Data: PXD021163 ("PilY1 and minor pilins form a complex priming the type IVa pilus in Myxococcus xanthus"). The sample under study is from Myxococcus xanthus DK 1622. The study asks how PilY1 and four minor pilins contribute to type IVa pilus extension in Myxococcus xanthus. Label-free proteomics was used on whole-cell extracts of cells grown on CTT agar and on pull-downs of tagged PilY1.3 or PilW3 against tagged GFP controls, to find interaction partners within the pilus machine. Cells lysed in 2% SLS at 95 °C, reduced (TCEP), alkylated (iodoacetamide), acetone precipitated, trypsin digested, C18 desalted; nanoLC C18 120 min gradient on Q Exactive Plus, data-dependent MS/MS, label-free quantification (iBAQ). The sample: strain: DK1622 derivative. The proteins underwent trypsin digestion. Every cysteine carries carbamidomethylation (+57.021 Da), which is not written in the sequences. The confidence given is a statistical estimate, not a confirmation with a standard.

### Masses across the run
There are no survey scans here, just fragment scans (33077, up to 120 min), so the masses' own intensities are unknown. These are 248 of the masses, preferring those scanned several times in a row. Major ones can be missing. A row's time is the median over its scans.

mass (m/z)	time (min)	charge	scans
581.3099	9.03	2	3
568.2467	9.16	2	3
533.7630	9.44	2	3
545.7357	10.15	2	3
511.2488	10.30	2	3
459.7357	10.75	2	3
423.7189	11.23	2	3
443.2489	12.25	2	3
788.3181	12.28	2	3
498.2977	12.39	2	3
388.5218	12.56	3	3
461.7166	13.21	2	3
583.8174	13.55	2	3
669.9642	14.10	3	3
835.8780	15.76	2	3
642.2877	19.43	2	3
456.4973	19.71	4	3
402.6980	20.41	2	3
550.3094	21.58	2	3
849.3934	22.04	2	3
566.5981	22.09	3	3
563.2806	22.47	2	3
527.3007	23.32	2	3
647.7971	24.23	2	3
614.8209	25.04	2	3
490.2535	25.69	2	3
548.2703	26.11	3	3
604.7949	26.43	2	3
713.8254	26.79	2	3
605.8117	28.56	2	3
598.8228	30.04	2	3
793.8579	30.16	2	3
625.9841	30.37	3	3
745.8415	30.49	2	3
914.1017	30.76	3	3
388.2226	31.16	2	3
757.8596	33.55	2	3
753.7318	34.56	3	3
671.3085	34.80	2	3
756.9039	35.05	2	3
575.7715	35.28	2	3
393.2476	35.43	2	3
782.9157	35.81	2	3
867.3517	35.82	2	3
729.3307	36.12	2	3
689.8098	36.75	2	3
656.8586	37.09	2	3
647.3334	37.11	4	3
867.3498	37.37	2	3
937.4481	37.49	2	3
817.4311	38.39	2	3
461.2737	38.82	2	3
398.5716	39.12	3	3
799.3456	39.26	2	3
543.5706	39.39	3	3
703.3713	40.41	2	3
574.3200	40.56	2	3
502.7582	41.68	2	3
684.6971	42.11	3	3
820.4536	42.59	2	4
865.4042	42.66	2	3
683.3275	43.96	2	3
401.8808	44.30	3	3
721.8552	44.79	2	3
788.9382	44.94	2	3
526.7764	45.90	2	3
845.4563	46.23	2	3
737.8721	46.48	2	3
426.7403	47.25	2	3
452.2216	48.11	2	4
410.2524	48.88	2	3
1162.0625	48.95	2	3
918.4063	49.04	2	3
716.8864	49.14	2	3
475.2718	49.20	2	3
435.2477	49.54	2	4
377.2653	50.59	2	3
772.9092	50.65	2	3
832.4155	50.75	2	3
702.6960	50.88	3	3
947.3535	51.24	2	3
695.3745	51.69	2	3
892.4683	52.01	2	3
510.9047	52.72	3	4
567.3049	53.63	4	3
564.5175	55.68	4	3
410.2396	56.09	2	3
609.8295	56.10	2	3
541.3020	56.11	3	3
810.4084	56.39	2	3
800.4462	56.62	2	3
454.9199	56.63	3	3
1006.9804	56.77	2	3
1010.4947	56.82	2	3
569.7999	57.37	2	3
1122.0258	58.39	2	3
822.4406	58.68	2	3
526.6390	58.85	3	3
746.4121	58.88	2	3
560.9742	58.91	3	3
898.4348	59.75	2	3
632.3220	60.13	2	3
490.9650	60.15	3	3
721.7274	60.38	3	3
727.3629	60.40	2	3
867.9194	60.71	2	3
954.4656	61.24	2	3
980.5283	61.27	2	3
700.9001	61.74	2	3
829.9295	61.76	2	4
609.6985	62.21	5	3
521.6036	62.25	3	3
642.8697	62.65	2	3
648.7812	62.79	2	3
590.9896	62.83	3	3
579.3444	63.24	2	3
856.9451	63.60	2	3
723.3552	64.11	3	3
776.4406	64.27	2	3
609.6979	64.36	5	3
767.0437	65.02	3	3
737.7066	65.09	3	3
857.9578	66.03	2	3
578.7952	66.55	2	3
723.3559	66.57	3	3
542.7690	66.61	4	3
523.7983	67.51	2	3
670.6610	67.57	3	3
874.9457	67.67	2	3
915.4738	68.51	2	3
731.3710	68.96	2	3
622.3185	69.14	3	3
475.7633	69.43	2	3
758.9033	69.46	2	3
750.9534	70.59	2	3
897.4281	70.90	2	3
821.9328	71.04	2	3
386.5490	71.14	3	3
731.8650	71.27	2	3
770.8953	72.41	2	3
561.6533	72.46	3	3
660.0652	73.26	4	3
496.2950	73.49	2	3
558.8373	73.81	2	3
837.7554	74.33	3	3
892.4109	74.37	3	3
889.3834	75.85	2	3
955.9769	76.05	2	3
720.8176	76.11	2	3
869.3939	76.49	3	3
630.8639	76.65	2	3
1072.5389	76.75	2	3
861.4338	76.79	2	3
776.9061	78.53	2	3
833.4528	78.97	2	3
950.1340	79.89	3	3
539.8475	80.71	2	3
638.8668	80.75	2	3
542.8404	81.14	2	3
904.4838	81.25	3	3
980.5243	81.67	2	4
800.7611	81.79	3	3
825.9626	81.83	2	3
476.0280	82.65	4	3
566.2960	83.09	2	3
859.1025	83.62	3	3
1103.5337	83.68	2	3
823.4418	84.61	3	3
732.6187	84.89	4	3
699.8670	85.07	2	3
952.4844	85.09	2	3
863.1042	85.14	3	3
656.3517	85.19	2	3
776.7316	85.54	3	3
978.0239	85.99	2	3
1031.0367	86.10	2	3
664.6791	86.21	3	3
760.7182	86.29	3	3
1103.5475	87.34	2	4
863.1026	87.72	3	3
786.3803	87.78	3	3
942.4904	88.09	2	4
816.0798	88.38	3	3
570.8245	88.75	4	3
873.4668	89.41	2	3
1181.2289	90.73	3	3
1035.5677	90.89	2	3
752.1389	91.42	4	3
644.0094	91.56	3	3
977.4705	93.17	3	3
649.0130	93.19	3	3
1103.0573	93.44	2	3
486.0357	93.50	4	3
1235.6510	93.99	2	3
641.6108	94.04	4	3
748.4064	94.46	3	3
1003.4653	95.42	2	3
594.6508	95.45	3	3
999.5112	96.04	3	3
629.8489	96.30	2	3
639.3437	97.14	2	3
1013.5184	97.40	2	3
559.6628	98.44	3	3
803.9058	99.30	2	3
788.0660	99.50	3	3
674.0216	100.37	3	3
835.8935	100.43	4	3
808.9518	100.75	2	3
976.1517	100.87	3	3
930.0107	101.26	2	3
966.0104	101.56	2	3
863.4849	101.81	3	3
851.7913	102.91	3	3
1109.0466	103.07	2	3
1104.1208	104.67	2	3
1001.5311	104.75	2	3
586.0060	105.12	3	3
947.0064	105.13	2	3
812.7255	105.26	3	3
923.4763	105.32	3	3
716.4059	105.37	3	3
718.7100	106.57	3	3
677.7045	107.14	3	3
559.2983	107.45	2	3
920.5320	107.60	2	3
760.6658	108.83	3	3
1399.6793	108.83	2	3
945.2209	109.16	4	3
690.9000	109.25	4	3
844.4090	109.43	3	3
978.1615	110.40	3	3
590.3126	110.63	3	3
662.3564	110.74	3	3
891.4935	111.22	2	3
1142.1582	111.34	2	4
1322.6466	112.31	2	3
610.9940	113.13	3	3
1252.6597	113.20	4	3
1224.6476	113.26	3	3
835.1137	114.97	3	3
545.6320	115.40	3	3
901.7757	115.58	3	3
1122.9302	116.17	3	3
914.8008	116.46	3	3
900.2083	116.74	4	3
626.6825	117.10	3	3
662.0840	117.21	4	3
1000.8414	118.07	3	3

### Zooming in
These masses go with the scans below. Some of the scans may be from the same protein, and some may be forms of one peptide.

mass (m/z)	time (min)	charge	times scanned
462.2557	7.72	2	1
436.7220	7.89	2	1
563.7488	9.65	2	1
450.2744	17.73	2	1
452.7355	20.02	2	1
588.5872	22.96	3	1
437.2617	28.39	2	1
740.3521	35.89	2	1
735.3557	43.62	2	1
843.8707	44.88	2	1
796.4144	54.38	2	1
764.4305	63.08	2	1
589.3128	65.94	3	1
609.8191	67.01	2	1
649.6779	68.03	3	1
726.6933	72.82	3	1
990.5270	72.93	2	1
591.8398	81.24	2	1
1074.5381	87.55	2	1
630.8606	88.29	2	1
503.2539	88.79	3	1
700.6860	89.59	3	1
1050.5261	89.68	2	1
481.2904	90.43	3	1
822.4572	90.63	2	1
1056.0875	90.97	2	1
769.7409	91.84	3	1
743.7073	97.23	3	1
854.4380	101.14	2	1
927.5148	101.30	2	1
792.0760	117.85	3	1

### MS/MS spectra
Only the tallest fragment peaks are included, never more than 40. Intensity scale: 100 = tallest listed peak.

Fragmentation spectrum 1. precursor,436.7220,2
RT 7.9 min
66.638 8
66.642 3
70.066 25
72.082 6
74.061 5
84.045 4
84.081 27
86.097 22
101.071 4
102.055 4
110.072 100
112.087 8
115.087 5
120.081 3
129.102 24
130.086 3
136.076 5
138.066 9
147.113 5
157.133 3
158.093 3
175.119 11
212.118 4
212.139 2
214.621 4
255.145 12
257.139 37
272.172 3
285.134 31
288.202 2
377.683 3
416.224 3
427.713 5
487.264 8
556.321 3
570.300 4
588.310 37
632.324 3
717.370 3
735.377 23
Assignment: HFTAGSPR
ID confidence: secure
From: TonB-dependent receptor (MXAN_7331, Q1CVX9)
Explained peaks:
| m/z | ion |
|---|---|
| 175.119 | y1 |
| 272.172 | y2 |
| 416.224 | y4 |
| 487.264 | y5 |
| 588.310 | y6 |
| 735.377 | y7 |
| 285.134 | b2 |
| 158.093 | y1-17 |
| 255.145 | y2-17 |
| 570.300 | y6-18 |
| 717.370 | y7-18 |
| 257.139 | a2 |
| 427.713 | p-18^2 |
| 70.066 | P immonium |
| 74.061 | T immonium |
| 110.072 | H immonium |
| 112.087 | R-17 immonium |
| 120.081 | F immonium |

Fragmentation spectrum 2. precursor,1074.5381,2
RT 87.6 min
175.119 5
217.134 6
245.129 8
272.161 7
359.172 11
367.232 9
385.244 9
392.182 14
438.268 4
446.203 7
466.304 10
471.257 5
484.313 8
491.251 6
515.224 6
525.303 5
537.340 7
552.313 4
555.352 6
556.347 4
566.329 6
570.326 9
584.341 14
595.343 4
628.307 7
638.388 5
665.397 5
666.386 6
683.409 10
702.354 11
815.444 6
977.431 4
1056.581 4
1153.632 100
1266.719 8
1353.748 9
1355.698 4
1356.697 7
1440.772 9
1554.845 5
Assignment: ADYPFNSSIPQLIQEQAAR
ID confidence: secure
From: Non-ribosomal peptide synthase (MXAN_4595, Q1D3L0)
Explained peaks:
| m/z | ion |
|---|---|
| 175.119 | y1 |
| 702.354 | y6 |
| 815.444 | y7 |
| 1056.581 | y9 |
| 1153.632 | y10 |
| 1266.719 | y11 |
| 1353.748 | y12 |
| 1440.772 | y13 |
| 977.431 | b9-18 |
| 217.134 | PF-28 internal |
| 245.129 | PF internal |
| 359.172 | PFN internal |
| 446.203 | PFNS internal |

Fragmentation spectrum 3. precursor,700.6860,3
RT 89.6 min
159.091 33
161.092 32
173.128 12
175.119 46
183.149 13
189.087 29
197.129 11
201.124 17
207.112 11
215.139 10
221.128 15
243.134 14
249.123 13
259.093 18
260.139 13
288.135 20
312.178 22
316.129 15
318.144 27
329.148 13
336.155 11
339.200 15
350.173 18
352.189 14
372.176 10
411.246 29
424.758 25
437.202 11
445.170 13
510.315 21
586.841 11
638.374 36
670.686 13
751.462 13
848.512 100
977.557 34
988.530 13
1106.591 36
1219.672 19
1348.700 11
Assignment: TSFTWEELEEPLQVVHR
ID confidence: secure
From: Non-ribosomal peptide synthase (MXAN_4595, Q1D3L0)
Explained peaks:
| m/z | ion |
|---|---|
| 175.119 | y1 |
| 312.178 | y2 |
| 411.246 | y3 |
| 510.315 | y4 |
| 638.374 | y5 |
| 751.462 | y6 |
| 848.512 | y7 |
| 424.758 | y7^2 |
| 977.557 | y8 |
| 1106.591 | y9 |
| 1219.672 | y10 |
| 189.087 | b2 |
| 336.155 | b3 |
| 437.202 | b4 |
| 318.144 | b3-18 |
| 161.092 | a2 |
| 215.139 | EL-28 internal |
| 221.128 | FT-28 internal |
| 243.134 | EL internal |
| 249.123 | FT internal |
| 259.093 | EE internal |
| 260.139 | TW-28 internal |
| 288.135 | TW internal |
| 316.129 | WE internal |
| 339.200 | PLQ internal |
| 372.176 | EEL internal |
| 445.170 | WEE internal |
| 159.091 | W immonium |

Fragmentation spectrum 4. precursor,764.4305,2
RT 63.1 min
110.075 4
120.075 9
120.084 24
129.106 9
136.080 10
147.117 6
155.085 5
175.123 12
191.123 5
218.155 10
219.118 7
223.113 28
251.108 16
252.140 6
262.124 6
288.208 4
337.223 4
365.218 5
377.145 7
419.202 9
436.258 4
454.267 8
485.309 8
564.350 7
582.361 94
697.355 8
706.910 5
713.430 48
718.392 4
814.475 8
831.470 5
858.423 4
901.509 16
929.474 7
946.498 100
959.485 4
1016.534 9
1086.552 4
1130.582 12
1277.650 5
Assignment: RFDTVVLDPPGLAK
ID confidence: probable
From: RlmI-like PUA domain-containing protein (MXAN_1988, Q1DAV0)
Explained peaks:
| m/z | ion |
|---|---|
| 485.309 | y5 |
| 582.361 | y6 |
| 419.202 | b3 |
| 718.392 | b6 |
| 831.470 | b7 |
| 946.498 | b8 |
| 929.474 | b8-17 |
| 365.218 | PPGL internal |
| 436.258 | PPGLA internal |
Likely co-fragmented peptide: SYFNDSTPGASLLR [z=2] - y7 713.430, y8 814.475, y9 901.509, y10 1016.534, y11 1130.582, y12 1277.650

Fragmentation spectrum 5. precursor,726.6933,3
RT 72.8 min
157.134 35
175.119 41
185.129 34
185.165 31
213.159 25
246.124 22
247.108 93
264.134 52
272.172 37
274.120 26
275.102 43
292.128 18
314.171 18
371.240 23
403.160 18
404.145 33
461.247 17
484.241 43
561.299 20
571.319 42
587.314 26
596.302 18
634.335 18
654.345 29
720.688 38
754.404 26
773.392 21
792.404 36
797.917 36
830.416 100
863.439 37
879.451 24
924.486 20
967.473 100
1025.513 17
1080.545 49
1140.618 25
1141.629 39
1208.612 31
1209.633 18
Assignment: QYEYSSLVQIHGWSEVPR
ID confidence: secure
From: Non-ribosomal peptide synthase (MXAN_4595, Q1D3L0)
Explained peaks:
| m/z | ion |
|---|---|
| 175.119 | y1 |
| 272.172 | y2 |
| 371.240 | y3 |
| 587.314 | y5 |
| 773.392 | y6 |
| 830.416 | y7 |
| 967.473 | y8 |
| 484.241 | y8^2 |
| 1080.545 | y9 |
| 1208.612 | y10 |
| 654.345 | y11^2 |
| 754.404 | y13^2 |
| 797.917 | y14^2 |
| 879.451 | y15^2 |
| 1025.513 | y17^2 |
| 292.128 | b2 |
| 596.302 | y10-17^2 |
| 274.120 | b2-18 |
| 275.102 | b2-17 |
| 403.160 | b3-18 |
| 404.145 | b3-17 |
| 264.134 | a2 |
| 720.688 | p-18^3 |
| 185.165 | LV-28 internal |
| 213.159 | LV internal |

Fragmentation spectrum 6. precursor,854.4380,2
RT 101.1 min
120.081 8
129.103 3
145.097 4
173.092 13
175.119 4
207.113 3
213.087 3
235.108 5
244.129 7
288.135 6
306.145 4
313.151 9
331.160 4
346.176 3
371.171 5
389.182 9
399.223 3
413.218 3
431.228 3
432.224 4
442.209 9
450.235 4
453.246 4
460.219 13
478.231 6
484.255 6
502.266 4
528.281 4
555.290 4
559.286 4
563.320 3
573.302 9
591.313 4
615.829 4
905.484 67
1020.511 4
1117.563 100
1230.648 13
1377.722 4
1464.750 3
Assignment: TAASFLPDPFSALSGAR
ID confidence: secure
From: Non-ribosomal peptide synthase (MXAN_4595, Q1D3L0)
Explained peaks:
| m/z | ion |
|---|---|
| 175.119 | y1 |
| 905.484 | y9 |
| 453.246 | y9^2 |
| 1020.511 | y10 |
| 1117.563 | y11 |
| 559.286 | y11^2 |
| 1230.648 | y12 |
| 615.829 | y12^2 |
| 1377.722 | y13 |
| 1464.750 | y14 |
| 173.092 | b2 |
| 244.129 | b3 |
| 331.160 | b4 |
| 478.231 | b5 |
| 591.313 | b6 |
| 313.151 | b4-18 |
| 460.219 | b5-18 |
| 573.302 | b6-18 |
| 145.097 | a2 |
| 450.235 | a5 |
| 563.320 | a6 |
| 207.113 | SF-28 internal |
| 213.087 | PD internal |
| 235.108 | SF internal |
| 288.135 | ASF-18 internal |
| 306.145 | ASF internal |
| 120.081 | F immonium |

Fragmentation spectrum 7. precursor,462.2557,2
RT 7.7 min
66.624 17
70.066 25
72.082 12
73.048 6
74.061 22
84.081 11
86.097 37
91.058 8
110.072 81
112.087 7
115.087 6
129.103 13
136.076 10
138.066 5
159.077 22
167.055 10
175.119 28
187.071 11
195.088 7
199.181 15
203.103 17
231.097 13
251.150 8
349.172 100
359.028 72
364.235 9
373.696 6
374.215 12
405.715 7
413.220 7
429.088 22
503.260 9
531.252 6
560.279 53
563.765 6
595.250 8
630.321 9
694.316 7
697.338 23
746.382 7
Assignment: LLHGEGAAR
ID confidence: secure
From: RlmI-like PUA domain-containing protein (MXAN_1988, Q1DAV0)
Explained peaks:
| m/z | ion |
|---|---|
| 175.119 | y1 |
| 374.215 | y4 |
| 503.260 | y5 |
| 560.279 | y6 |
| 697.338 | y7 |
| 349.172 | y7^2 |
| 405.715 | y8^2 |
| 364.235 | b3 |
| 199.181 | a2 |
| 159.077 | GE-28 internal |
| 187.071 | GE internal |
| 195.088 | HG internal |
| 251.150 | LH internal |
| 86.097 | L/I immonium |
| 110.072 | H immonium |
| 112.087 | R-17 immonium |

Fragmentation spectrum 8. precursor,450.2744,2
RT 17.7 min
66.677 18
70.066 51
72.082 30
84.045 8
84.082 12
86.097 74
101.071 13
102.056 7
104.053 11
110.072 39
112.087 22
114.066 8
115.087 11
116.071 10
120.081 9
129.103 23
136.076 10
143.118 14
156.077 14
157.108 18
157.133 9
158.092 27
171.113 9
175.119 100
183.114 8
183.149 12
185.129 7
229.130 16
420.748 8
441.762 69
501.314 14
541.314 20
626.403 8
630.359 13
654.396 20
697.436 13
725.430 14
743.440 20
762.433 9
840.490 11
Assignment: RLEAALAR
ID confidence: secure
From: RlmI-like PUA domain-containing protein (MXAN_1988, Q1DAV0)
Explained peaks:
| m/z | ion |
|---|---|
| 175.119 | y1 |
| 501.314 | y5 |
| 630.359 | y6 |
| 743.440 | y7 |
| 541.314 | b5 |
| 654.396 | b6 |
| 725.430 | b7 |
| 157.108 | y1-18 |
| 158.092 | y1-17 |
| 229.130 | y2-17 |
| 626.403 | a6 |
| 697.436 | a7 |
| 441.762 | p-17^2 |
| 157.133 | AL-28 internal |
| 185.129 | AL internal |
| 84.045 | E-18 immonium |
| 86.097 | L/I immonium |
| 102.056 | E immonium |
| 112.087 | R-17 immonium |

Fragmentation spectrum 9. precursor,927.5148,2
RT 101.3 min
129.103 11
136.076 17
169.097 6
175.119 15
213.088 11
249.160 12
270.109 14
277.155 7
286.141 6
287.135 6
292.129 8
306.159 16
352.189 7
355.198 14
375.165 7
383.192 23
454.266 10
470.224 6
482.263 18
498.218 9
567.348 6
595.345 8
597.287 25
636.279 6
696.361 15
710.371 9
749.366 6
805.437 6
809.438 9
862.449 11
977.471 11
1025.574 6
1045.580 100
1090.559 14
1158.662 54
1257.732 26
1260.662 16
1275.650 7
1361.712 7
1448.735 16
Assignment: VDPDGLVLPYLQQLQR
ID confidence: probable
From: Non-ribosomal peptide synthase (MXAN_4595, Q1D3L0)
Explained peaks:
| m/z | ion |
|---|---|
| 175.119 | y1 |
| 1045.580 | y8 |
| 1158.662 | y9 |
| 1257.732 | y10 |
| 597.287 | b6 |
| 696.361 | b7 |
| 809.438 | b8 |
| 213.088 | DP internal |
| 249.160 | YL-28 internal |
| 270.109 | PDG internal |
| 277.155 | YL internal |
| 286.141 | DGL internal |
| 383.192 | PDGL internal |
| 482.263 | PDGLV internal |
| 595.345 | PDGLVL internal |
| 136.076 | Y immonium |

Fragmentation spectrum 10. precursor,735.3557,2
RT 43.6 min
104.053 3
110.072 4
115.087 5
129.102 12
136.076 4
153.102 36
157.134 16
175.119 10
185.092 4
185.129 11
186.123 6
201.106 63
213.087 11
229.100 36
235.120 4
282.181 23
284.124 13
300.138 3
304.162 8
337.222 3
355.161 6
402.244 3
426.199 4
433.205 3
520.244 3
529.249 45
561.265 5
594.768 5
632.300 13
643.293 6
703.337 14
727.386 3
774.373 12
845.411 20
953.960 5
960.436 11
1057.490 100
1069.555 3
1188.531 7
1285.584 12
Assignment: ALPMPDAAAAQEER
ID confidence: secure
From: Non-ribosomal peptide synthase (MXAN_4595, Q1D3L0)
Explained peaks:
| m/z | ion |
|---|---|
| 175.119 | y1 |
| 304.162 | y2 |
| 433.205 | y3 |
| 561.265 | y4 |
| 632.300 | y5 |
| 703.337 | y6 |
| 774.373 | y7 |
| 845.411 | y8 |
| 960.436 | y9 |
| 1057.490 | y10 |
| 529.249 | y10^2 |
| 1188.531 | y11 |
| 594.768 | y11^2 |
| 1285.584 | y12 |
| 643.293 | y12^2 |
| 185.129 | b2 |
| 282.181 | b3 |
| 520.244 | y10-18^2 |
| 157.134 | a2 |
| 185.092 | PD-28 internal |
| 201.106 | PM-28 internal |
| 213.087 | PD internal |
| 229.100 | PM internal |
| 284.124 | PDA internal |
| 355.161 | PDAA internal |
| 426.199 | PDAAA internal |
| 104.053 | M immonium |

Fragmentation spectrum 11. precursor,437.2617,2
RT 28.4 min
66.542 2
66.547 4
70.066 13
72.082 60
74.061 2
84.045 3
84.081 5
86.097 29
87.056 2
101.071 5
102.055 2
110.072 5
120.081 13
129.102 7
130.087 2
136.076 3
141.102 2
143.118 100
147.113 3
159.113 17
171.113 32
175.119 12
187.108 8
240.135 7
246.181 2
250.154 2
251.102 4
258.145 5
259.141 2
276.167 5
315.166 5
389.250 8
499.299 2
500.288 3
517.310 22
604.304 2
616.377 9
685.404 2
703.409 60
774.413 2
Assignment: AVSVQLTR
ID confidence: secure
From: Non-ribosomal peptide synthase (MXAN_4595, Q1D3L0)
Explained peaks:
| m/z | ion |
|---|---|
| 175.119 | y1 |
| 276.167 | y2 |
| 389.250 | y3 |
| 517.310 | y4 |
| 616.377 | y5 |
| 703.409 | y6 |
| 171.113 | b2 |
| 258.145 | b3 |
| 259.141 | y2-17 |
| 499.299 | y4-18 |
| 250.154 | y4-18^2 |
| 685.404 | y6-18 |
| 240.135 | b3-18 |
| 143.118 | a2 |
| 159.113 | VS-28 internal |
| 187.108 | VS internal |
| 315.166 | SVQ internal |
| 72.082 | V immonium |
| 74.061 | T immonium |
| 84.045 | Q-17 immonium |
| 86.097 | L/I immonium |
| 101.071 | Q immonium |

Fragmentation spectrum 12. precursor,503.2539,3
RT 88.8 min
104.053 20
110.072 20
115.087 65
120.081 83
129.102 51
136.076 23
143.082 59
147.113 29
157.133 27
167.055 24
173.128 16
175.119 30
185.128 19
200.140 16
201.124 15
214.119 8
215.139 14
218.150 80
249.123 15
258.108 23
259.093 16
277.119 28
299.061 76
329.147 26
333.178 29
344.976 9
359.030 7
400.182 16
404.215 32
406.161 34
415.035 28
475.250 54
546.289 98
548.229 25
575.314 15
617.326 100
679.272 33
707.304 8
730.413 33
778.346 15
Assignment: AAFEEMVLAAAADAK
ID confidence: secure
From: RlmI-like PUA domain-containing protein (MXAN_1988, Q1DAV0)
Explained peaks:
| m/z | ion |
|---|---|
| 147.113 | y1 |
| 218.150 | y2 |
| 333.178 | y3 |
| 404.215 | y4 |
| 475.250 | y5 |
| 546.289 | y6 |
| 617.326 | y7 |
| 730.413 | y8 |
| 143.082 | b2 |
| 679.272 | b6 |
| 778.346 | b7 |
| 129.102 | y1-18 |
| 200.140 | y2-18 |
| 201.124 | y2-17 |
| 115.087 | a2 |
| 157.133 | LA-28 internal |
| 185.128 | LA internal |
| 214.119 | AAA internal |
| 249.123 | FE-28 internal |
| 258.108 | AAD internal |
| 259.093 | EE internal |
| 277.119 | FE internal |
| 329.147 | AAAD internal |
| 406.161 | FEE internal |
| 104.053 | M immonium |
| 120.081 | F immonium |

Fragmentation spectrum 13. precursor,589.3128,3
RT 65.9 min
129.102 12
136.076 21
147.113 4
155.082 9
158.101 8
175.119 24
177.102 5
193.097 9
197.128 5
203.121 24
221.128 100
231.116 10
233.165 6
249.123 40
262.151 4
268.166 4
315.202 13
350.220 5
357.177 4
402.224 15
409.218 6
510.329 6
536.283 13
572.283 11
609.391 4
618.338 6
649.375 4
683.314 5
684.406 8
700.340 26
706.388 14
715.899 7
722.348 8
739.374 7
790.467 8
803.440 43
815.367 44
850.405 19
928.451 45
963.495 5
Assignment: LVHGEADQLPGLFVDR
ID confidence: secure
From: RlmI-like PUA domain-containing protein (MXAN_1988, Q1DAV0)
Explained peaks:
| m/z | ion |
|---|---|
| 175.119 | y1 |
| 706.388 | y6 |
| 803.440 | y7 |
| 402.224 | y7^2 |
| 350.220 | b3 |
| 536.283 | b5 |
| 722.348 | b7 |
| 850.405 | b8 |
| 963.495 | b9 |
| 700.340 | y13-17^2 |
| 268.166 | LPG internal |
| 357.177 | DQL internal |

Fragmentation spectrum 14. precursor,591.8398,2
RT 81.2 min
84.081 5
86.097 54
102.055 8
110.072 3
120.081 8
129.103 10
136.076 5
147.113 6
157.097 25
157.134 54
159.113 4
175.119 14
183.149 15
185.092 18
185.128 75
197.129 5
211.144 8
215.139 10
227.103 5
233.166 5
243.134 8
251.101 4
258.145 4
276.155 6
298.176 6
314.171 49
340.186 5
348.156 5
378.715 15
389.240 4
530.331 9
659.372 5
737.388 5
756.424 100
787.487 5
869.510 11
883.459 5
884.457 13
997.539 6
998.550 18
Assignment: ALEIPELLER
ID confidence: secure
From: Non-ribosomal peptide synthase (MXAN_4595, Q1D3L0)
Explained peaks:
| m/z | ion |
|---|---|
| 175.119 | y1 |
| 530.331 | y4 |
| 659.372 | y5 |
| 756.424 | y6 |
| 378.715 | y6^2 |
| 869.510 | y7 |
| 998.550 | y8 |
| 185.128 | b2 |
| 314.171 | b3 |
| 157.134 | a2 |
| 183.149 | IP-28 internal |
| 211.144 | IP internal |
| 215.139 | LE-28 internal |
| 227.103 | PE internal |
| 243.134 | LE internal |
| 340.186 | EIP internal |
| 86.097 | L/I immonium |
| 102.055 | E immonium |

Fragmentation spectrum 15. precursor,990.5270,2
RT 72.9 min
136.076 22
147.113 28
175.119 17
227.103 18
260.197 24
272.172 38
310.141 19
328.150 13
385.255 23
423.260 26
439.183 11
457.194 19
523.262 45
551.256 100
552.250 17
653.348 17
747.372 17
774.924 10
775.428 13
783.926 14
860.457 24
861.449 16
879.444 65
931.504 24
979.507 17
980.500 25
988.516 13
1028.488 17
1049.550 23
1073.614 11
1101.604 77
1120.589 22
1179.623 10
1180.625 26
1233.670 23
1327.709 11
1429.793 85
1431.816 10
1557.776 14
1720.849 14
Assignment: GAGLDHPVLAGLPETEYLK
ID confidence: secure
From: RlmI-like PUA domain-containing protein (MXAN_1988, Q1DAV0)
Explained peaks:
| m/z | ion |
|---|---|
| 147.113 | y1 |
| 260.197 | y2 |
| 423.260 | y3 |
| 653.348 | y5 |
| 879.444 | y7 |
| 1049.550 | y9 |
| 1120.589 | y10 |
| 1233.670 | y11 |
| 1429.793 | y13 |
| 783.926 | y14^2 |
| 551.256 | b6 |
| 747.372 | b8 |
| 860.457 | b9 |
| 931.504 | b10 |
| 988.516 | b11 |
| 1101.604 | b12 |
| 1327.709 | b14 |
| 1557.776 | b16 |
| 1720.849 | b17 |
| 774.924 | y14-18^2 |
| 523.262 | a6 |
| 1073.614 | a12 |
| 227.103 | PE internal |
| 310.141 | PET-18 internal |
| 328.150 | PET internal |
| 457.194 | PETE internal |
| 136.076 | Y immonium |
| 775.428 | y14-18^2 iso1 |

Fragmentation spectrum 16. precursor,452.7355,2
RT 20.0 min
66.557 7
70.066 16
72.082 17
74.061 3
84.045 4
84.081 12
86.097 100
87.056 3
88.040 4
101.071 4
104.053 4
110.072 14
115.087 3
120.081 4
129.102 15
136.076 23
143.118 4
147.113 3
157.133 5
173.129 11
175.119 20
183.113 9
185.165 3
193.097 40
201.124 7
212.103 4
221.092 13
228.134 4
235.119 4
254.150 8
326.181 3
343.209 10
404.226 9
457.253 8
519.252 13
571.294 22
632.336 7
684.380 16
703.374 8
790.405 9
Assignment: GYLNNPAR
ID confidence: secure
From: Non-ribosomal peptide synthase (MXAN_4595, Q1D3L0)
Explained peaks:
| m/z | ion |
|---|---|
| 175.119 | y1 |
| 343.209 | y3 |
| 457.253 | y4 |
| 571.294 | y5 |
| 684.380 | y6 |
| 221.092 | b2 |
| 326.181 | y3-17 |
| 193.097 | a2 |
| 212.103 | NP internal |
| 228.134 | LN internal |
| 70.066 | P immonium |
| 86.097 | L/I immonium |
| 87.056 | N immonium |
| 136.076 | Y immonium |
Likely co-fragmented peptide: LSAIDSAAR [z=2] - b2 201.124, y4 404.226, y5 519.252, y6 632.336, y7 703.374, y8 790.405

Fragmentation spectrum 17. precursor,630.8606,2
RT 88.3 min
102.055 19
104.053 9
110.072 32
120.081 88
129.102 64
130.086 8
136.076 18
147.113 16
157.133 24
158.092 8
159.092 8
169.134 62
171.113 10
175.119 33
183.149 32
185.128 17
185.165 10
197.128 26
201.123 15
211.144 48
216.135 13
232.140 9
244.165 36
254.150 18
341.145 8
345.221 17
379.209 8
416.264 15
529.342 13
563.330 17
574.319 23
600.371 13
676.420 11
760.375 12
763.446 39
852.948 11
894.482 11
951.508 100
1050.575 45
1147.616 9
Assignment: LPVGMSLFAVAR
ID confidence: secure
From: Pristinamycin I synthase 3 (MXAN_1023, Q1DDI9)
Explained peaks:
| m/z | ion |
|---|---|
| 175.119 | y1 |
| 345.221 | y3 |
| 416.264 | y4 |
| 563.330 | y5 |
| 676.420 | y6 |
| 763.446 | y7 |
| 894.482 | y8 |
| 951.508 | y9 |
| 1050.575 | y10 |
| 574.319 | y11^2 |
| 211.144 | b2 |
| 158.092 | y1-17 |
| 183.149 | a2 |
| 169.134 | PV-28 internal |
| 171.113 | AV internal |
| 197.128 | PV internal |
| 201.123 | SL internal |
| 254.150 | PVG internal |
| 104.053 | M immonium |
| 120.081 | F immonium |

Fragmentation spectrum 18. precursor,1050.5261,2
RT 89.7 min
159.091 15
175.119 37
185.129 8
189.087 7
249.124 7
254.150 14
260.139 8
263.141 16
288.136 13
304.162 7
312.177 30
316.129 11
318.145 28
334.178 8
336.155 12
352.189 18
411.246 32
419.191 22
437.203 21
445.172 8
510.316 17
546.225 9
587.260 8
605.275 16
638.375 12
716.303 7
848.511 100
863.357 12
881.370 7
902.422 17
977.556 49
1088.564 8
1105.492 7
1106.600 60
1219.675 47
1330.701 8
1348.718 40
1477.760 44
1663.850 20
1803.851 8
Same neutral mass as scan 3, in a different charge state and at about the same time. Shared peaks include scan 3's y2, y3, y4, y5, y7, y8, y9 and y10.
Assignment: TSFTWEELEEPLQVVHR
ID confidence: secure
From: Non-ribosomal peptide synthase (MXAN_4595, Q1D3L0)
Explained peaks:
| m/z | ion |
|---|---|
| 175.119 | y1 |
| 312.177 | y2 |
| 411.246 | y3 |
| 510.316 | y4 |
| 638.375 | y5 |
| 848.511 | y7 |
| 977.556 | y8 |
| 1106.600 | y9 |
| 1219.675 | y10 |
| 1348.718 | y11 |
| 1477.760 | y12 |
| 1663.850 | y13 |
| 189.087 | b2 |
| 336.155 | b3 |
| 437.203 | b4 |
| 881.370 | b7 |
| 1330.701 | y11-18 |
| 318.145 | b3-18 |
| 419.191 | b4-18 |
| 605.275 | b5-18 |
| 863.357 | b7-18 |
| 1105.492 | b9-18 |
| 249.124 | FT internal |
| 260.139 | TW-28 internal |
| 288.136 | TW internal |
| 316.129 | WE internal |
| 445.172 | WEE internal |
| 159.091 | W immonium |

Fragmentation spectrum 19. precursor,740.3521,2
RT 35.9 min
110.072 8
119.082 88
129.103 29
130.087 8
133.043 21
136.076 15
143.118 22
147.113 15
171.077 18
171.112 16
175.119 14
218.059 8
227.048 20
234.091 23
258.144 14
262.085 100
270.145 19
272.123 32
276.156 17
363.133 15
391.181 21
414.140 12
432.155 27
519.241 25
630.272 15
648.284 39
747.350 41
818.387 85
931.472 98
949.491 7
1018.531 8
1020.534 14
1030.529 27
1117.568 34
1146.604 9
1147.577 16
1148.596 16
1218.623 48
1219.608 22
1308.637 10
Assignment: TCTSVLAVEQDEK
ID confidence: secure
From: RlmI-like PUA domain-containing protein (MXAN_1988, Q1DAV0)
Explained peaks:
| m/z | ion |
|---|---|
| 147.113 | y1 |
| 276.156 | y2 |
| 391.181 | y3 |
| 519.241 | y4 |
| 648.284 | y5 |
| 747.350 | y6 |
| 818.387 | y7 |
| 931.472 | y8 |
| 1117.568 | y10 |
| 1218.623 | y11 |
| 262.085 | b2 |
| 363.133 | b3 |
| 129.103 | y1-18 |
| 130.087 | y1-17 |
| 258.144 | y2-18 |
| 630.272 | y5-18 |
| 432.155 | b4-18 |
| 234.091 | a2 |
| 143.118 | AV-28 internal |
| 171.112 | AV internal |
| 133.043 | C(cam) immonium |

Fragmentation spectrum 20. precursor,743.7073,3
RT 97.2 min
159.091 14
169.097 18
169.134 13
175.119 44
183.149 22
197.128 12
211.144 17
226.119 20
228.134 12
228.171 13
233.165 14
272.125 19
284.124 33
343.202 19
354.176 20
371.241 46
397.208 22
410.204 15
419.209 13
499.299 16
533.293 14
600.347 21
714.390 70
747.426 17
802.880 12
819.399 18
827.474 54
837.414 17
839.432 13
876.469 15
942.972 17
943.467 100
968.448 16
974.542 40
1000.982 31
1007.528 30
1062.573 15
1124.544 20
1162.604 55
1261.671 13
Assignment: PADLPGAQSMVGMFINTQPVR
ID confidence: secure
From: Non-ribosomal peptide synthase (MXAN_4595, Q1D3L0)
Explained peaks:
| m/z | ion |
|---|---|
| 175.119 | y1 |
| 371.241 | y3 |
| 499.299 | y4 |
| 600.347 | y5 |
| 714.390 | y6 |
| 827.474 | y7 |
| 974.542 | y8 |
| 1162.604 | y10 |
| 1261.671 | y11 |
| 169.097 | b2 |
| 284.124 | b3 |
| 397.208 | b4 |
| 837.414 | b9 |
| 968.448 | b10 |
| 1124.544 | b12 |
| 819.399 | b9-18 |
| 169.134 | PV-28 internal |
| 183.149 | LP-28 internal |
| 197.128 | PV internal |
| 211.144 | LP internal |
| 226.119 | QP internal |
| 228.134 | IN internal |
| 354.176 | PGAQ internal |

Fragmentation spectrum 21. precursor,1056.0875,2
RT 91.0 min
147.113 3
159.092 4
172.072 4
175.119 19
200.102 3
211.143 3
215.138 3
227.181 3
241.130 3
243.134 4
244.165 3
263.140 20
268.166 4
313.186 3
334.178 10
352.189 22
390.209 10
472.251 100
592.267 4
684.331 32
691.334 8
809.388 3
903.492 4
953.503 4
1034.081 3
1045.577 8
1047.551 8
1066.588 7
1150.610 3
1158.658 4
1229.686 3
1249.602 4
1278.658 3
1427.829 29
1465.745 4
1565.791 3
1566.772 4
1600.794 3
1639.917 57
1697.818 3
Compared with scan 9, the neutral mass is about 257.15 Da heavier. Recurring here: that scan's y1, y8 and y9. Moved by the same mass: scan 9's b7 to 953.503 (b9 here), b8 to 1066.588 (b10 here).
Assignment: TRVDPDGLVLPYLQQLQR
ID confidence: probable
From: Non-ribosomal peptide synthase (MXAN_4595, Q1D3L0)
Explained peaks:
| m/z | ion |
|---|---|
| 175.119 | y1 |
| 1045.577 | y8 |
| 1158.658 | y9 |
| 1427.829 | y12 |
| 1639.917 | y14 |
| 472.251 | b4 |
| 684.331 | b6 |
| 953.503 | b9 |
| 1066.588 | b10 |
| 241.130 | b2-17 |
| 211.143 | LP internal |

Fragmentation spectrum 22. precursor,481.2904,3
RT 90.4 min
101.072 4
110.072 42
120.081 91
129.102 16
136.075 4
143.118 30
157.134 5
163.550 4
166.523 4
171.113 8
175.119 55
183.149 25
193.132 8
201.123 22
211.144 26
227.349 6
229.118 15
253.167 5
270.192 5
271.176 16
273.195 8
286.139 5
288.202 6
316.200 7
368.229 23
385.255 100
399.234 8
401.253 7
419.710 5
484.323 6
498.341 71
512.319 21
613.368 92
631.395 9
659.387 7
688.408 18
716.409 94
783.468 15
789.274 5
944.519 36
Assignment: LRELFGIDLPLR
ID confidence: secure
From: Non-ribosomal peptide synthase (MXAN_4595, Q1D3L0)
Explained peaks:
| m/z | ion |
|---|---|
| 175.119 | y1 |
| 288.202 | y2 |
| 385.255 | y3 |
| 193.132 | y3^2 |
| 498.341 | y4 |
| 613.368 | y5 |
| 783.468 | y7 |
| 270.192 | b2 |
| 399.234 | b3 |
| 512.319 | b4 |
| 659.387 | b5 |
| 716.409 | b6 |
| 944.519 | b8 |
| 271.176 | y2-17 |
| 368.229 | y3-17 |
| 253.167 | b2-17 |
| 484.323 | a4 |
| 631.395 | a5 |
| 143.118 | GI-28 internal |
| 171.113 | GI internal |
| 183.149 | LP-28 internal |
| 201.123 | ID-28 internal |
| 211.144 | LP internal |
| 229.118 | ID internal |
| 286.139 | GID internal |
| 120.081 | F immonium |

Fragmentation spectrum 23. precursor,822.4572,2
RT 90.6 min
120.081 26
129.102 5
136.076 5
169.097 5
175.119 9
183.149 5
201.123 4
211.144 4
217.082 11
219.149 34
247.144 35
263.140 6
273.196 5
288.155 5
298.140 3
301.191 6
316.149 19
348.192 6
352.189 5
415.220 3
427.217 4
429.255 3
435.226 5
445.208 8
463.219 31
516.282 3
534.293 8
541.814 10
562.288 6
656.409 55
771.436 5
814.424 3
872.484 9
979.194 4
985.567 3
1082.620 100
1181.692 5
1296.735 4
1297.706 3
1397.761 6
Assignment: FVTDVPLTDPLTGLR
ID confidence: secure
From: Pristinamycin I synthase 3 (MXAN_1023, Q1DDI9)
Explained peaks:
| m/z | ion |
|---|---|
| 175.119 | y1 |
| 656.409 | y6 |
| 771.436 | y7 |
| 872.484 | y8 |
| 985.567 | y9 |
| 1082.620 | y10 |
| 541.814 | y10^2 |
| 1181.692 | y11 |
| 1397.761 | y13 |
| 247.144 | b2 |
| 348.192 | b3 |
| 463.219 | b4 |
| 562.288 | b5 |
| 445.208 | b4-18 |
| 219.149 | a2 |
| 435.226 | a4 |
| 534.293 | a5 |
| 183.149 | PL-28 internal |
| 201.123 | VT internal |
| 211.144 | PL internal |
| 217.082 | TD internal |
| 298.140 | VTD-18 internal |
| 316.149 | VTD internal |
| 415.220 | VTDV internal |
| 427.217 | PLTD internal |
| 120.081 | F immonium |

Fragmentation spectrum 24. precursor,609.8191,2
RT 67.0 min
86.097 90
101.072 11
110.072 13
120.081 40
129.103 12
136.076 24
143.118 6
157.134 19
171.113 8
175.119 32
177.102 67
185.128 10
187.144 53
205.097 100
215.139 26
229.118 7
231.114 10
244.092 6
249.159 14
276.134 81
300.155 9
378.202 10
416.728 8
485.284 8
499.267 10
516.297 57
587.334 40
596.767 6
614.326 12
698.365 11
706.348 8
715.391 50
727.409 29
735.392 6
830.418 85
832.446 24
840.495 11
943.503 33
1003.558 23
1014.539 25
Assignment: GFALDQAPLMR
ID confidence: secure
From: Non-ribosomal peptide synthase (MXAN_4595, Q1D3L0)
Explained peaks:
| m/z | ion |
|---|---|
| 175.119 | y1 |
| 516.297 | y4 |
| 587.334 | y5 |
| 715.391 | y6 |
| 830.418 | y7 |
| 943.503 | y8 |
| 1014.539 | y9 |
| 205.097 | b2 |
| 276.134 | b3 |
| 499.267 | y4-17 |
| 698.365 | y6-17 |
| 177.102 | a2 |
| 157.134 | AL-28 internal |
| 185.128 | AL internal |
| 229.118 | LD internal |
| 244.092 | DQ internal |
| 300.155 | ALD internal |
| 86.097 | L/I immonium |
| 101.072 | Q immonium |
| 120.081 | F immonium |
Likely co-fragmented peptide: TIYILEVNPR [z=2] - b2 215.139, b3 378.202, y4 485.284, y5 614.326, y6 727.409, y7 840.495, y8 1003.558

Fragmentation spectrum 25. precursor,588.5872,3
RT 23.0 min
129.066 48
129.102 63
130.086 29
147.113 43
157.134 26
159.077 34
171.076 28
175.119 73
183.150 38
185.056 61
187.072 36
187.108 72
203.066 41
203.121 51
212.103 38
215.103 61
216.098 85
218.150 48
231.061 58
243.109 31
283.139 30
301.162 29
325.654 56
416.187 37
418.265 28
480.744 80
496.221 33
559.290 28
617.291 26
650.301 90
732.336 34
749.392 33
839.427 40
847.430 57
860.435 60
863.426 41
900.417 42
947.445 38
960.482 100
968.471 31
Assignment: DDADNQHEGYTTLER
ID confidence: probable
From: Pristinamycin I synthase 3 (MXAN_1023, Q1DDI9)
Explained peaks:
| m/z | ion |
|---|---|
| 175.119 | y1 |
| 839.427 | y7 |
| 968.471 | y8 |
| 617.291 | y10^2 |
| 231.061 | b2 |
| 203.066 | a2 |
Likely co-fragmented peptide: TNPNAMESIAK [z=2] - y1 147.113, b2 216.098, y2 218.150, y4 418.265, y7 749.392, y8 863.426, y9 960.482

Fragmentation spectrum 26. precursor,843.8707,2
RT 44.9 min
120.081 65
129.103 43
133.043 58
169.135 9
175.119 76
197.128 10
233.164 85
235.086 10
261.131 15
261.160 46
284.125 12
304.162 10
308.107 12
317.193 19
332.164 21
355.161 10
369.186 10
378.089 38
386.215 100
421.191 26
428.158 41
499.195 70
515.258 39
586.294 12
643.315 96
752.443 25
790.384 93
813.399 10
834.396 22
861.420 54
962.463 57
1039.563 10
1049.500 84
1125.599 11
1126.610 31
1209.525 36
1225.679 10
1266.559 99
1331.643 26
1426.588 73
Assignment: IFCGCSTAFGAEPNR
ID confidence: secure
From: Aspartyl/glutamyl-tRNA(Asn/Gln) amidotransferase subunit B (gatB, Q1DCA2)
Explained peaks:
| m/z | ion |
|---|---|
| 175.119 | y1 |
| 386.215 | y3 |
| 515.258 | y4 |
| 586.294 | y5 |
| 643.315 | y6 |
| 790.384 | y7 |
| 861.420 | y8 |
| 962.463 | y9 |
| 1049.500 | y10 |
| 1209.525 | y11 |
| 1266.559 | y12 |
| 1426.588 | y13 |
| 261.160 | b2 |
| 421.191 | b3 |
| 369.186 | y3-17 |
| 233.164 | a2 |
| 308.107 | FC internal |
| 355.161 | GAEP internal |
| 378.089 | CGC internal |
| 120.081 | F immonium |
| 133.043 | C(cam) immonium |

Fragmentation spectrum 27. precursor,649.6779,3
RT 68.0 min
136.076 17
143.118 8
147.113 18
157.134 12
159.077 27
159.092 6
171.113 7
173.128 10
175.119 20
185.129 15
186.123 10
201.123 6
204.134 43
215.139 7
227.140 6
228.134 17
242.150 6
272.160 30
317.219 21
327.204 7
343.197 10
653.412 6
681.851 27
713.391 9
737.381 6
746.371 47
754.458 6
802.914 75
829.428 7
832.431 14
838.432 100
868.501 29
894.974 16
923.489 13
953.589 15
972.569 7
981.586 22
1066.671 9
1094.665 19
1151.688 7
Assignment: TGLALECTIRPTSVWSR
ID confidence: secure
From: Aspartyl/glutamyl-tRNA(Asn/Gln) amidotransferase subunit B (gatB, Q1DCA2)
Explained peaks:
| m/z | ion |
|---|---|
| 175.119 | y1 |
| 832.431 | y7 |
| 681.851 | y11^2 |
| 746.371 | y12^2 |
| 802.914 | y13^2 |
| 838.432 | y14^2 |
| 894.974 | y15^2 |
| 923.489 | y16^2 |
| 159.077 | b2 |
| 272.160 | b3 |
| 343.197 | b4 |
| 829.428 | y14-18^2 |
| 143.118 | GL-28 internal |
| 157.134 | LA-28 internal |
| 171.113 | GL internal |
| 185.129 | LA internal |
| 215.139 | TI internal |
| 242.150 | GLA internal |
| 159.092 | W immonium |
Likely co-fragmented peptide: GRLNVLTNILGK [z=2] - y1 147.113, y2 204.134, y3 317.219, b6 653.412, b7 754.458, b8 868.501, b9 981.586, b10 1094.665, b11 1151.688

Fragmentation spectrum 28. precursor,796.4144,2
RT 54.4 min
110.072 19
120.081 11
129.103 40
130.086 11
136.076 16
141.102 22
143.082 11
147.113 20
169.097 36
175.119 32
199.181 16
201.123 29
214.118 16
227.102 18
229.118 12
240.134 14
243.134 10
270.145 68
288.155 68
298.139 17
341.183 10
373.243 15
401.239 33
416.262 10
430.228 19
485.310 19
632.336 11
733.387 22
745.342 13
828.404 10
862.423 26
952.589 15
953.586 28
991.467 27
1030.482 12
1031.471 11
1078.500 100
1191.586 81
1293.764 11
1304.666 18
Assignment: SSLILSEETSEQLR
ID confidence: secure
From: Non-ribosomal peptide synthase (MXAN_4595, Q1D3L0)
Explained peaks:
| m/z | ion |
|---|---|
| 175.119 | y1 |
| 416.262 | y3 |
| 632.336 | y5 |
| 733.387 | y6 |
| 862.423 | y7 |
| 991.467 | y8 |
| 1078.500 | y9 |
| 1191.586 | y10 |
| 1304.666 | y11 |
| 288.155 | b3 |
| 401.239 | b4 |
| 270.145 | b3-18 |
| 373.243 | a4 |
| 201.123 | SL internal |

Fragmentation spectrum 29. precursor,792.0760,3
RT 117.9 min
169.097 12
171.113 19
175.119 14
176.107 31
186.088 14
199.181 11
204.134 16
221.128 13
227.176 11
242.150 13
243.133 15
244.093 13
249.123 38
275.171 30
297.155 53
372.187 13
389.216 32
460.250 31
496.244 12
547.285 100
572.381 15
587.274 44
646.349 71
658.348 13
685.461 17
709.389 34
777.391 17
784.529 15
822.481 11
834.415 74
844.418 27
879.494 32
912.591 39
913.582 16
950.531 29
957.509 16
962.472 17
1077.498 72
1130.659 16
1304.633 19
Assignment: FTPAQLGELLGAVDQGMVSANAGK
ID confidence: secure
From: Aspartyl/glutamyl-tRNA(Asn/Gln) amidotransferase subunit B (gatB, Q1DCA2)
Explained peaks:
| m/z | ion |
|---|---|
| 204.134 | y2 |
| 275.171 | y3 |
| 389.216 | y4 |
| 460.250 | y5 |
| 547.285 | y6 |
| 646.349 | y7 |
| 777.391 | y8 |
| 834.415 | y9 |
| 962.472 | y10 |
| 1077.498 | y11 |
| 1304.633 | y14 |
| 249.123 | b2 |
| 658.348 | b6 |
| 844.418 | b8 |
| 957.509 | b9 |
| 372.187 | y4-17 |
| 221.128 | a2 |
| 169.097 | PA internal |
| 171.113 | LG internal |
| 186.088 | QG internal |
| 199.181 | LL-28 internal |
| 227.176 | LL internal |
| 242.150 | QL internal |
| 243.133 | EL internal |
| 244.093 | DQ internal |
| 297.155 | PAQ internal |

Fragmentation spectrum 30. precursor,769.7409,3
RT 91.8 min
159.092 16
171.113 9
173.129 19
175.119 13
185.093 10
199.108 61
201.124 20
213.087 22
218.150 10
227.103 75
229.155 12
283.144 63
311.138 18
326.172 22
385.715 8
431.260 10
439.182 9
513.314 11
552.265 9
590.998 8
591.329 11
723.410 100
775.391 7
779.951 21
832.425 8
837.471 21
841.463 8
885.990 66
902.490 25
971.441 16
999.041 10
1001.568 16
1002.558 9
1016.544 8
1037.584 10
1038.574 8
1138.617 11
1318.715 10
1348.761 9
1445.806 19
Assignment: YFPEPDLPPLHVSAEAIAAAAK
ID confidence: secure
From: Aspartyl/glutamyl-tRNA(Asn/Gln) amidotransferase subunit B (gatB, Q1DCA2)
Explained peaks:
| m/z | ion |
|---|---|
| 218.150 | y2 |
| 431.260 | y5 |
| 902.490 | y10 |
| 1001.568 | y11 |
| 1138.617 | y12 |
| 1348.761 | y14 |
| 1445.806 | y15 |
| 723.410 | y15^2 |
| 779.951 | y16^2 |
| 837.471 | y17^2 |
| 885.990 | y18^2 |
| 999.041 | y20^2 |
| 311.138 | b2 |
| 201.124 | y2-17 |
| 283.144 | a2 |
| 185.093 | PD-28 internal |
| 199.108 | PE-28 internal |
| 213.087 | PD internal |
| 227.103 | PE internal |
| 326.172 | PDL internal |
| 439.182 | PEPD internal |
| 552.265 | PEPDL internal |

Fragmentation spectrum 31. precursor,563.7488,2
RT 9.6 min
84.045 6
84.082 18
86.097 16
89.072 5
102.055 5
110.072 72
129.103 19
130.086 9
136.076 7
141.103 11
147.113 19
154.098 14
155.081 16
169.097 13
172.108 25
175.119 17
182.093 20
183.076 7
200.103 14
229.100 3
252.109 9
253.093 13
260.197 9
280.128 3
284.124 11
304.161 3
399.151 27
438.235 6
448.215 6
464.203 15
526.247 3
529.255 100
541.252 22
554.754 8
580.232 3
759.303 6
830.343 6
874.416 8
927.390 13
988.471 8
Assignment: QAPADDPPCR
ID confidence: secure
From: Non-ribosomal peptide synthase (MXAN_4595, Q1D3L0)
Explained peaks:
| m/z | ion |
|---|---|
| 175.119 | y1 |
| 529.255 | y4 |
| 759.303 | y6 |
| 830.343 | y7 |
| 927.390 | y8 |
| 464.203 | y8^2 |
| 200.103 | b2 |
| 182.093 | b2-18 |
| 183.076 | b2-17 |
| 280.128 | b3-17 |
| 580.232 | b6-18 |
| 172.108 | a2 |
| 554.754 | p-18^2 |
| 284.124 | PAD internal |
| 399.151 | PADD internal |
| 84.045 | Q-17 immonium |

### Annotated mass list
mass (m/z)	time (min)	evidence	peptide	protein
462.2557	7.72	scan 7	LLHGEGAAR	RlmI-like PUA domain-containing protein (Q1DAV0)
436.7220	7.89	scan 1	HFTAGSPR	TonB-dependent receptor (Q1CVX9)
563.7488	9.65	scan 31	QAPADDPPCR	Non-ribosomal peptide synthase (Q1D3L0)
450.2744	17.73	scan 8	RLEAALAR	RlmI-like PUA domain-containing protein (Q1DAV0)
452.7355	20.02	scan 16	GYLNNPAR	Non-ribosomal peptide synthase (Q1D3L0)
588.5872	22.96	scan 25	DDADNQHEGYTTLER	Pristinamycin I synthase 3 (Q1DDI9)
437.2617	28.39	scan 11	AVSVQLTR	Non-ribosomal peptide synthase (Q1D3L0)
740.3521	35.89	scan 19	TCTSVLAVEQDEK	RlmI-like PUA domain-containing protein (Q1DAV0)
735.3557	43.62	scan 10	ALPMPDAAAAQEER	Non-ribosomal peptide synthase (Q1D3L0)
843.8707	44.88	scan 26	IFCGCSTAFGAEPNR	gatB
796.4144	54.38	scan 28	SSLILSEETSEQLR	Non-ribosomal peptide synthase (Q1D3L0)
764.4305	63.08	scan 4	RFDTVVLDPPGLAK	RlmI-like PUA domain-containing protein (Q1DAV0)
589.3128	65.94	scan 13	LVHGEADQLPGLFVDR	RlmI-like PUA domain-containing protein (Q1DAV0)
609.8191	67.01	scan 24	GFALDQAPLMR	Non-ribosomal peptide synthase (Q1D3L0)
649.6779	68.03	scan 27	TGLALECTIRPTSVWSR	gatB
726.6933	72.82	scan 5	QYEYSSLVQIHGWSEVPR	Non-ribosomal peptide synthase (Q1D3L0)
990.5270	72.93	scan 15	GAGLDHPVLAGLPETEYLK	RlmI-like PUA domain-containing protein (Q1DAV0)
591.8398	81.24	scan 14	ALEIPELLER	Non-ribosomal peptide synthase (Q1D3L0)
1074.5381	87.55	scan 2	ADYPFNSSIPQLIQEQAAR	Non-ribosomal peptide synthase (Q1D3L0)
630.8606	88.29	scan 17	LPVGMSLFAVAR	Pristinamycin I synthase 3 (Q1DDI9)
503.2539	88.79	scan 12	AAFEEMVLAAAADAK	RlmI-like PUA domain-containing protein (Q1DAV0)
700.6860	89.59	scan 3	TSFTWEELEEPLQVVHR	Non-ribosomal peptide synthase (Q1D3L0)
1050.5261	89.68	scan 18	TSFTWEELEEPLQVVHR	Non-ribosomal peptide synthase (Q1D3L0)
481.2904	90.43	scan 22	LRELFGIDLPLR	Non-ribosomal peptide synthase (Q1D3L0)
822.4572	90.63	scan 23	FVTDVPLTDPLTGLR	Pristinamycin I synthase 3 (Q1DDI9)
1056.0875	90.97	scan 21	TRVDPDGLVLPYLQQLQR	Non-ribosomal peptide synthase (Q1D3L0)
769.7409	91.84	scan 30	YFPEPDLPPLHVSAEAIAAAAK	gatB
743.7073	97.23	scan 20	PADLPGAQSMVGMFINTQPVR	Non-ribosomal peptide synthase (Q1D3L0)
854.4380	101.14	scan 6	TAASFLPDPFSALSGAR	Non-ribosomal peptide synthase (Q1D3L0)
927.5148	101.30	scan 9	VDPDGLVLPYLQQLQR	Non-ribosomal peptide synthase (Q1D3L0)
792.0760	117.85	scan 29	FTPAQLGELLGAVDQGMVSANAGK	gatB

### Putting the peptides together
- Scans 2, 3, 5, 6, 9, 10, 11, 14, 16, 18, 20, 21, 22, 24, 28 and 31: 15 peptides of Non-ribosomal peptide synthase (MXAN_4595, Q1D3L0). These scans cover residues 65-89, 115-125, 228-241, 282-320, 327-344, 457-475, 589-608, 829-853, 982-995 and 1044-1055 of its 1095 residues.
- Scans 4, 7, 8, 12, 13, 15 and 19: 7 peptides of RlmI-like PUA domain-containing protein (MXAN_1988, Q1DAV0). These scans cover residues 92-99, 111-126, 180-188, 246-258, 295-308, 349-363 and 373-391 of its 398 residues.
- Scans 17, 23 and 25: 3 peptides of Pristinamycin I synthase 3 (MXAN_1023, Q1DDI9). These scans cover residues 127-141, 208-222 and 431-442 of its 448 residues.
- Scans 26, 27, 29 and 30: 4 peptides of Aspartyl/glutamyl-tRNA(Asn/Gln) amidotransferase subunit B (gatB, Q1DCA2). These scans cover residues 24-38, 65-81, 274-295 and 369-392 of its 479 residues.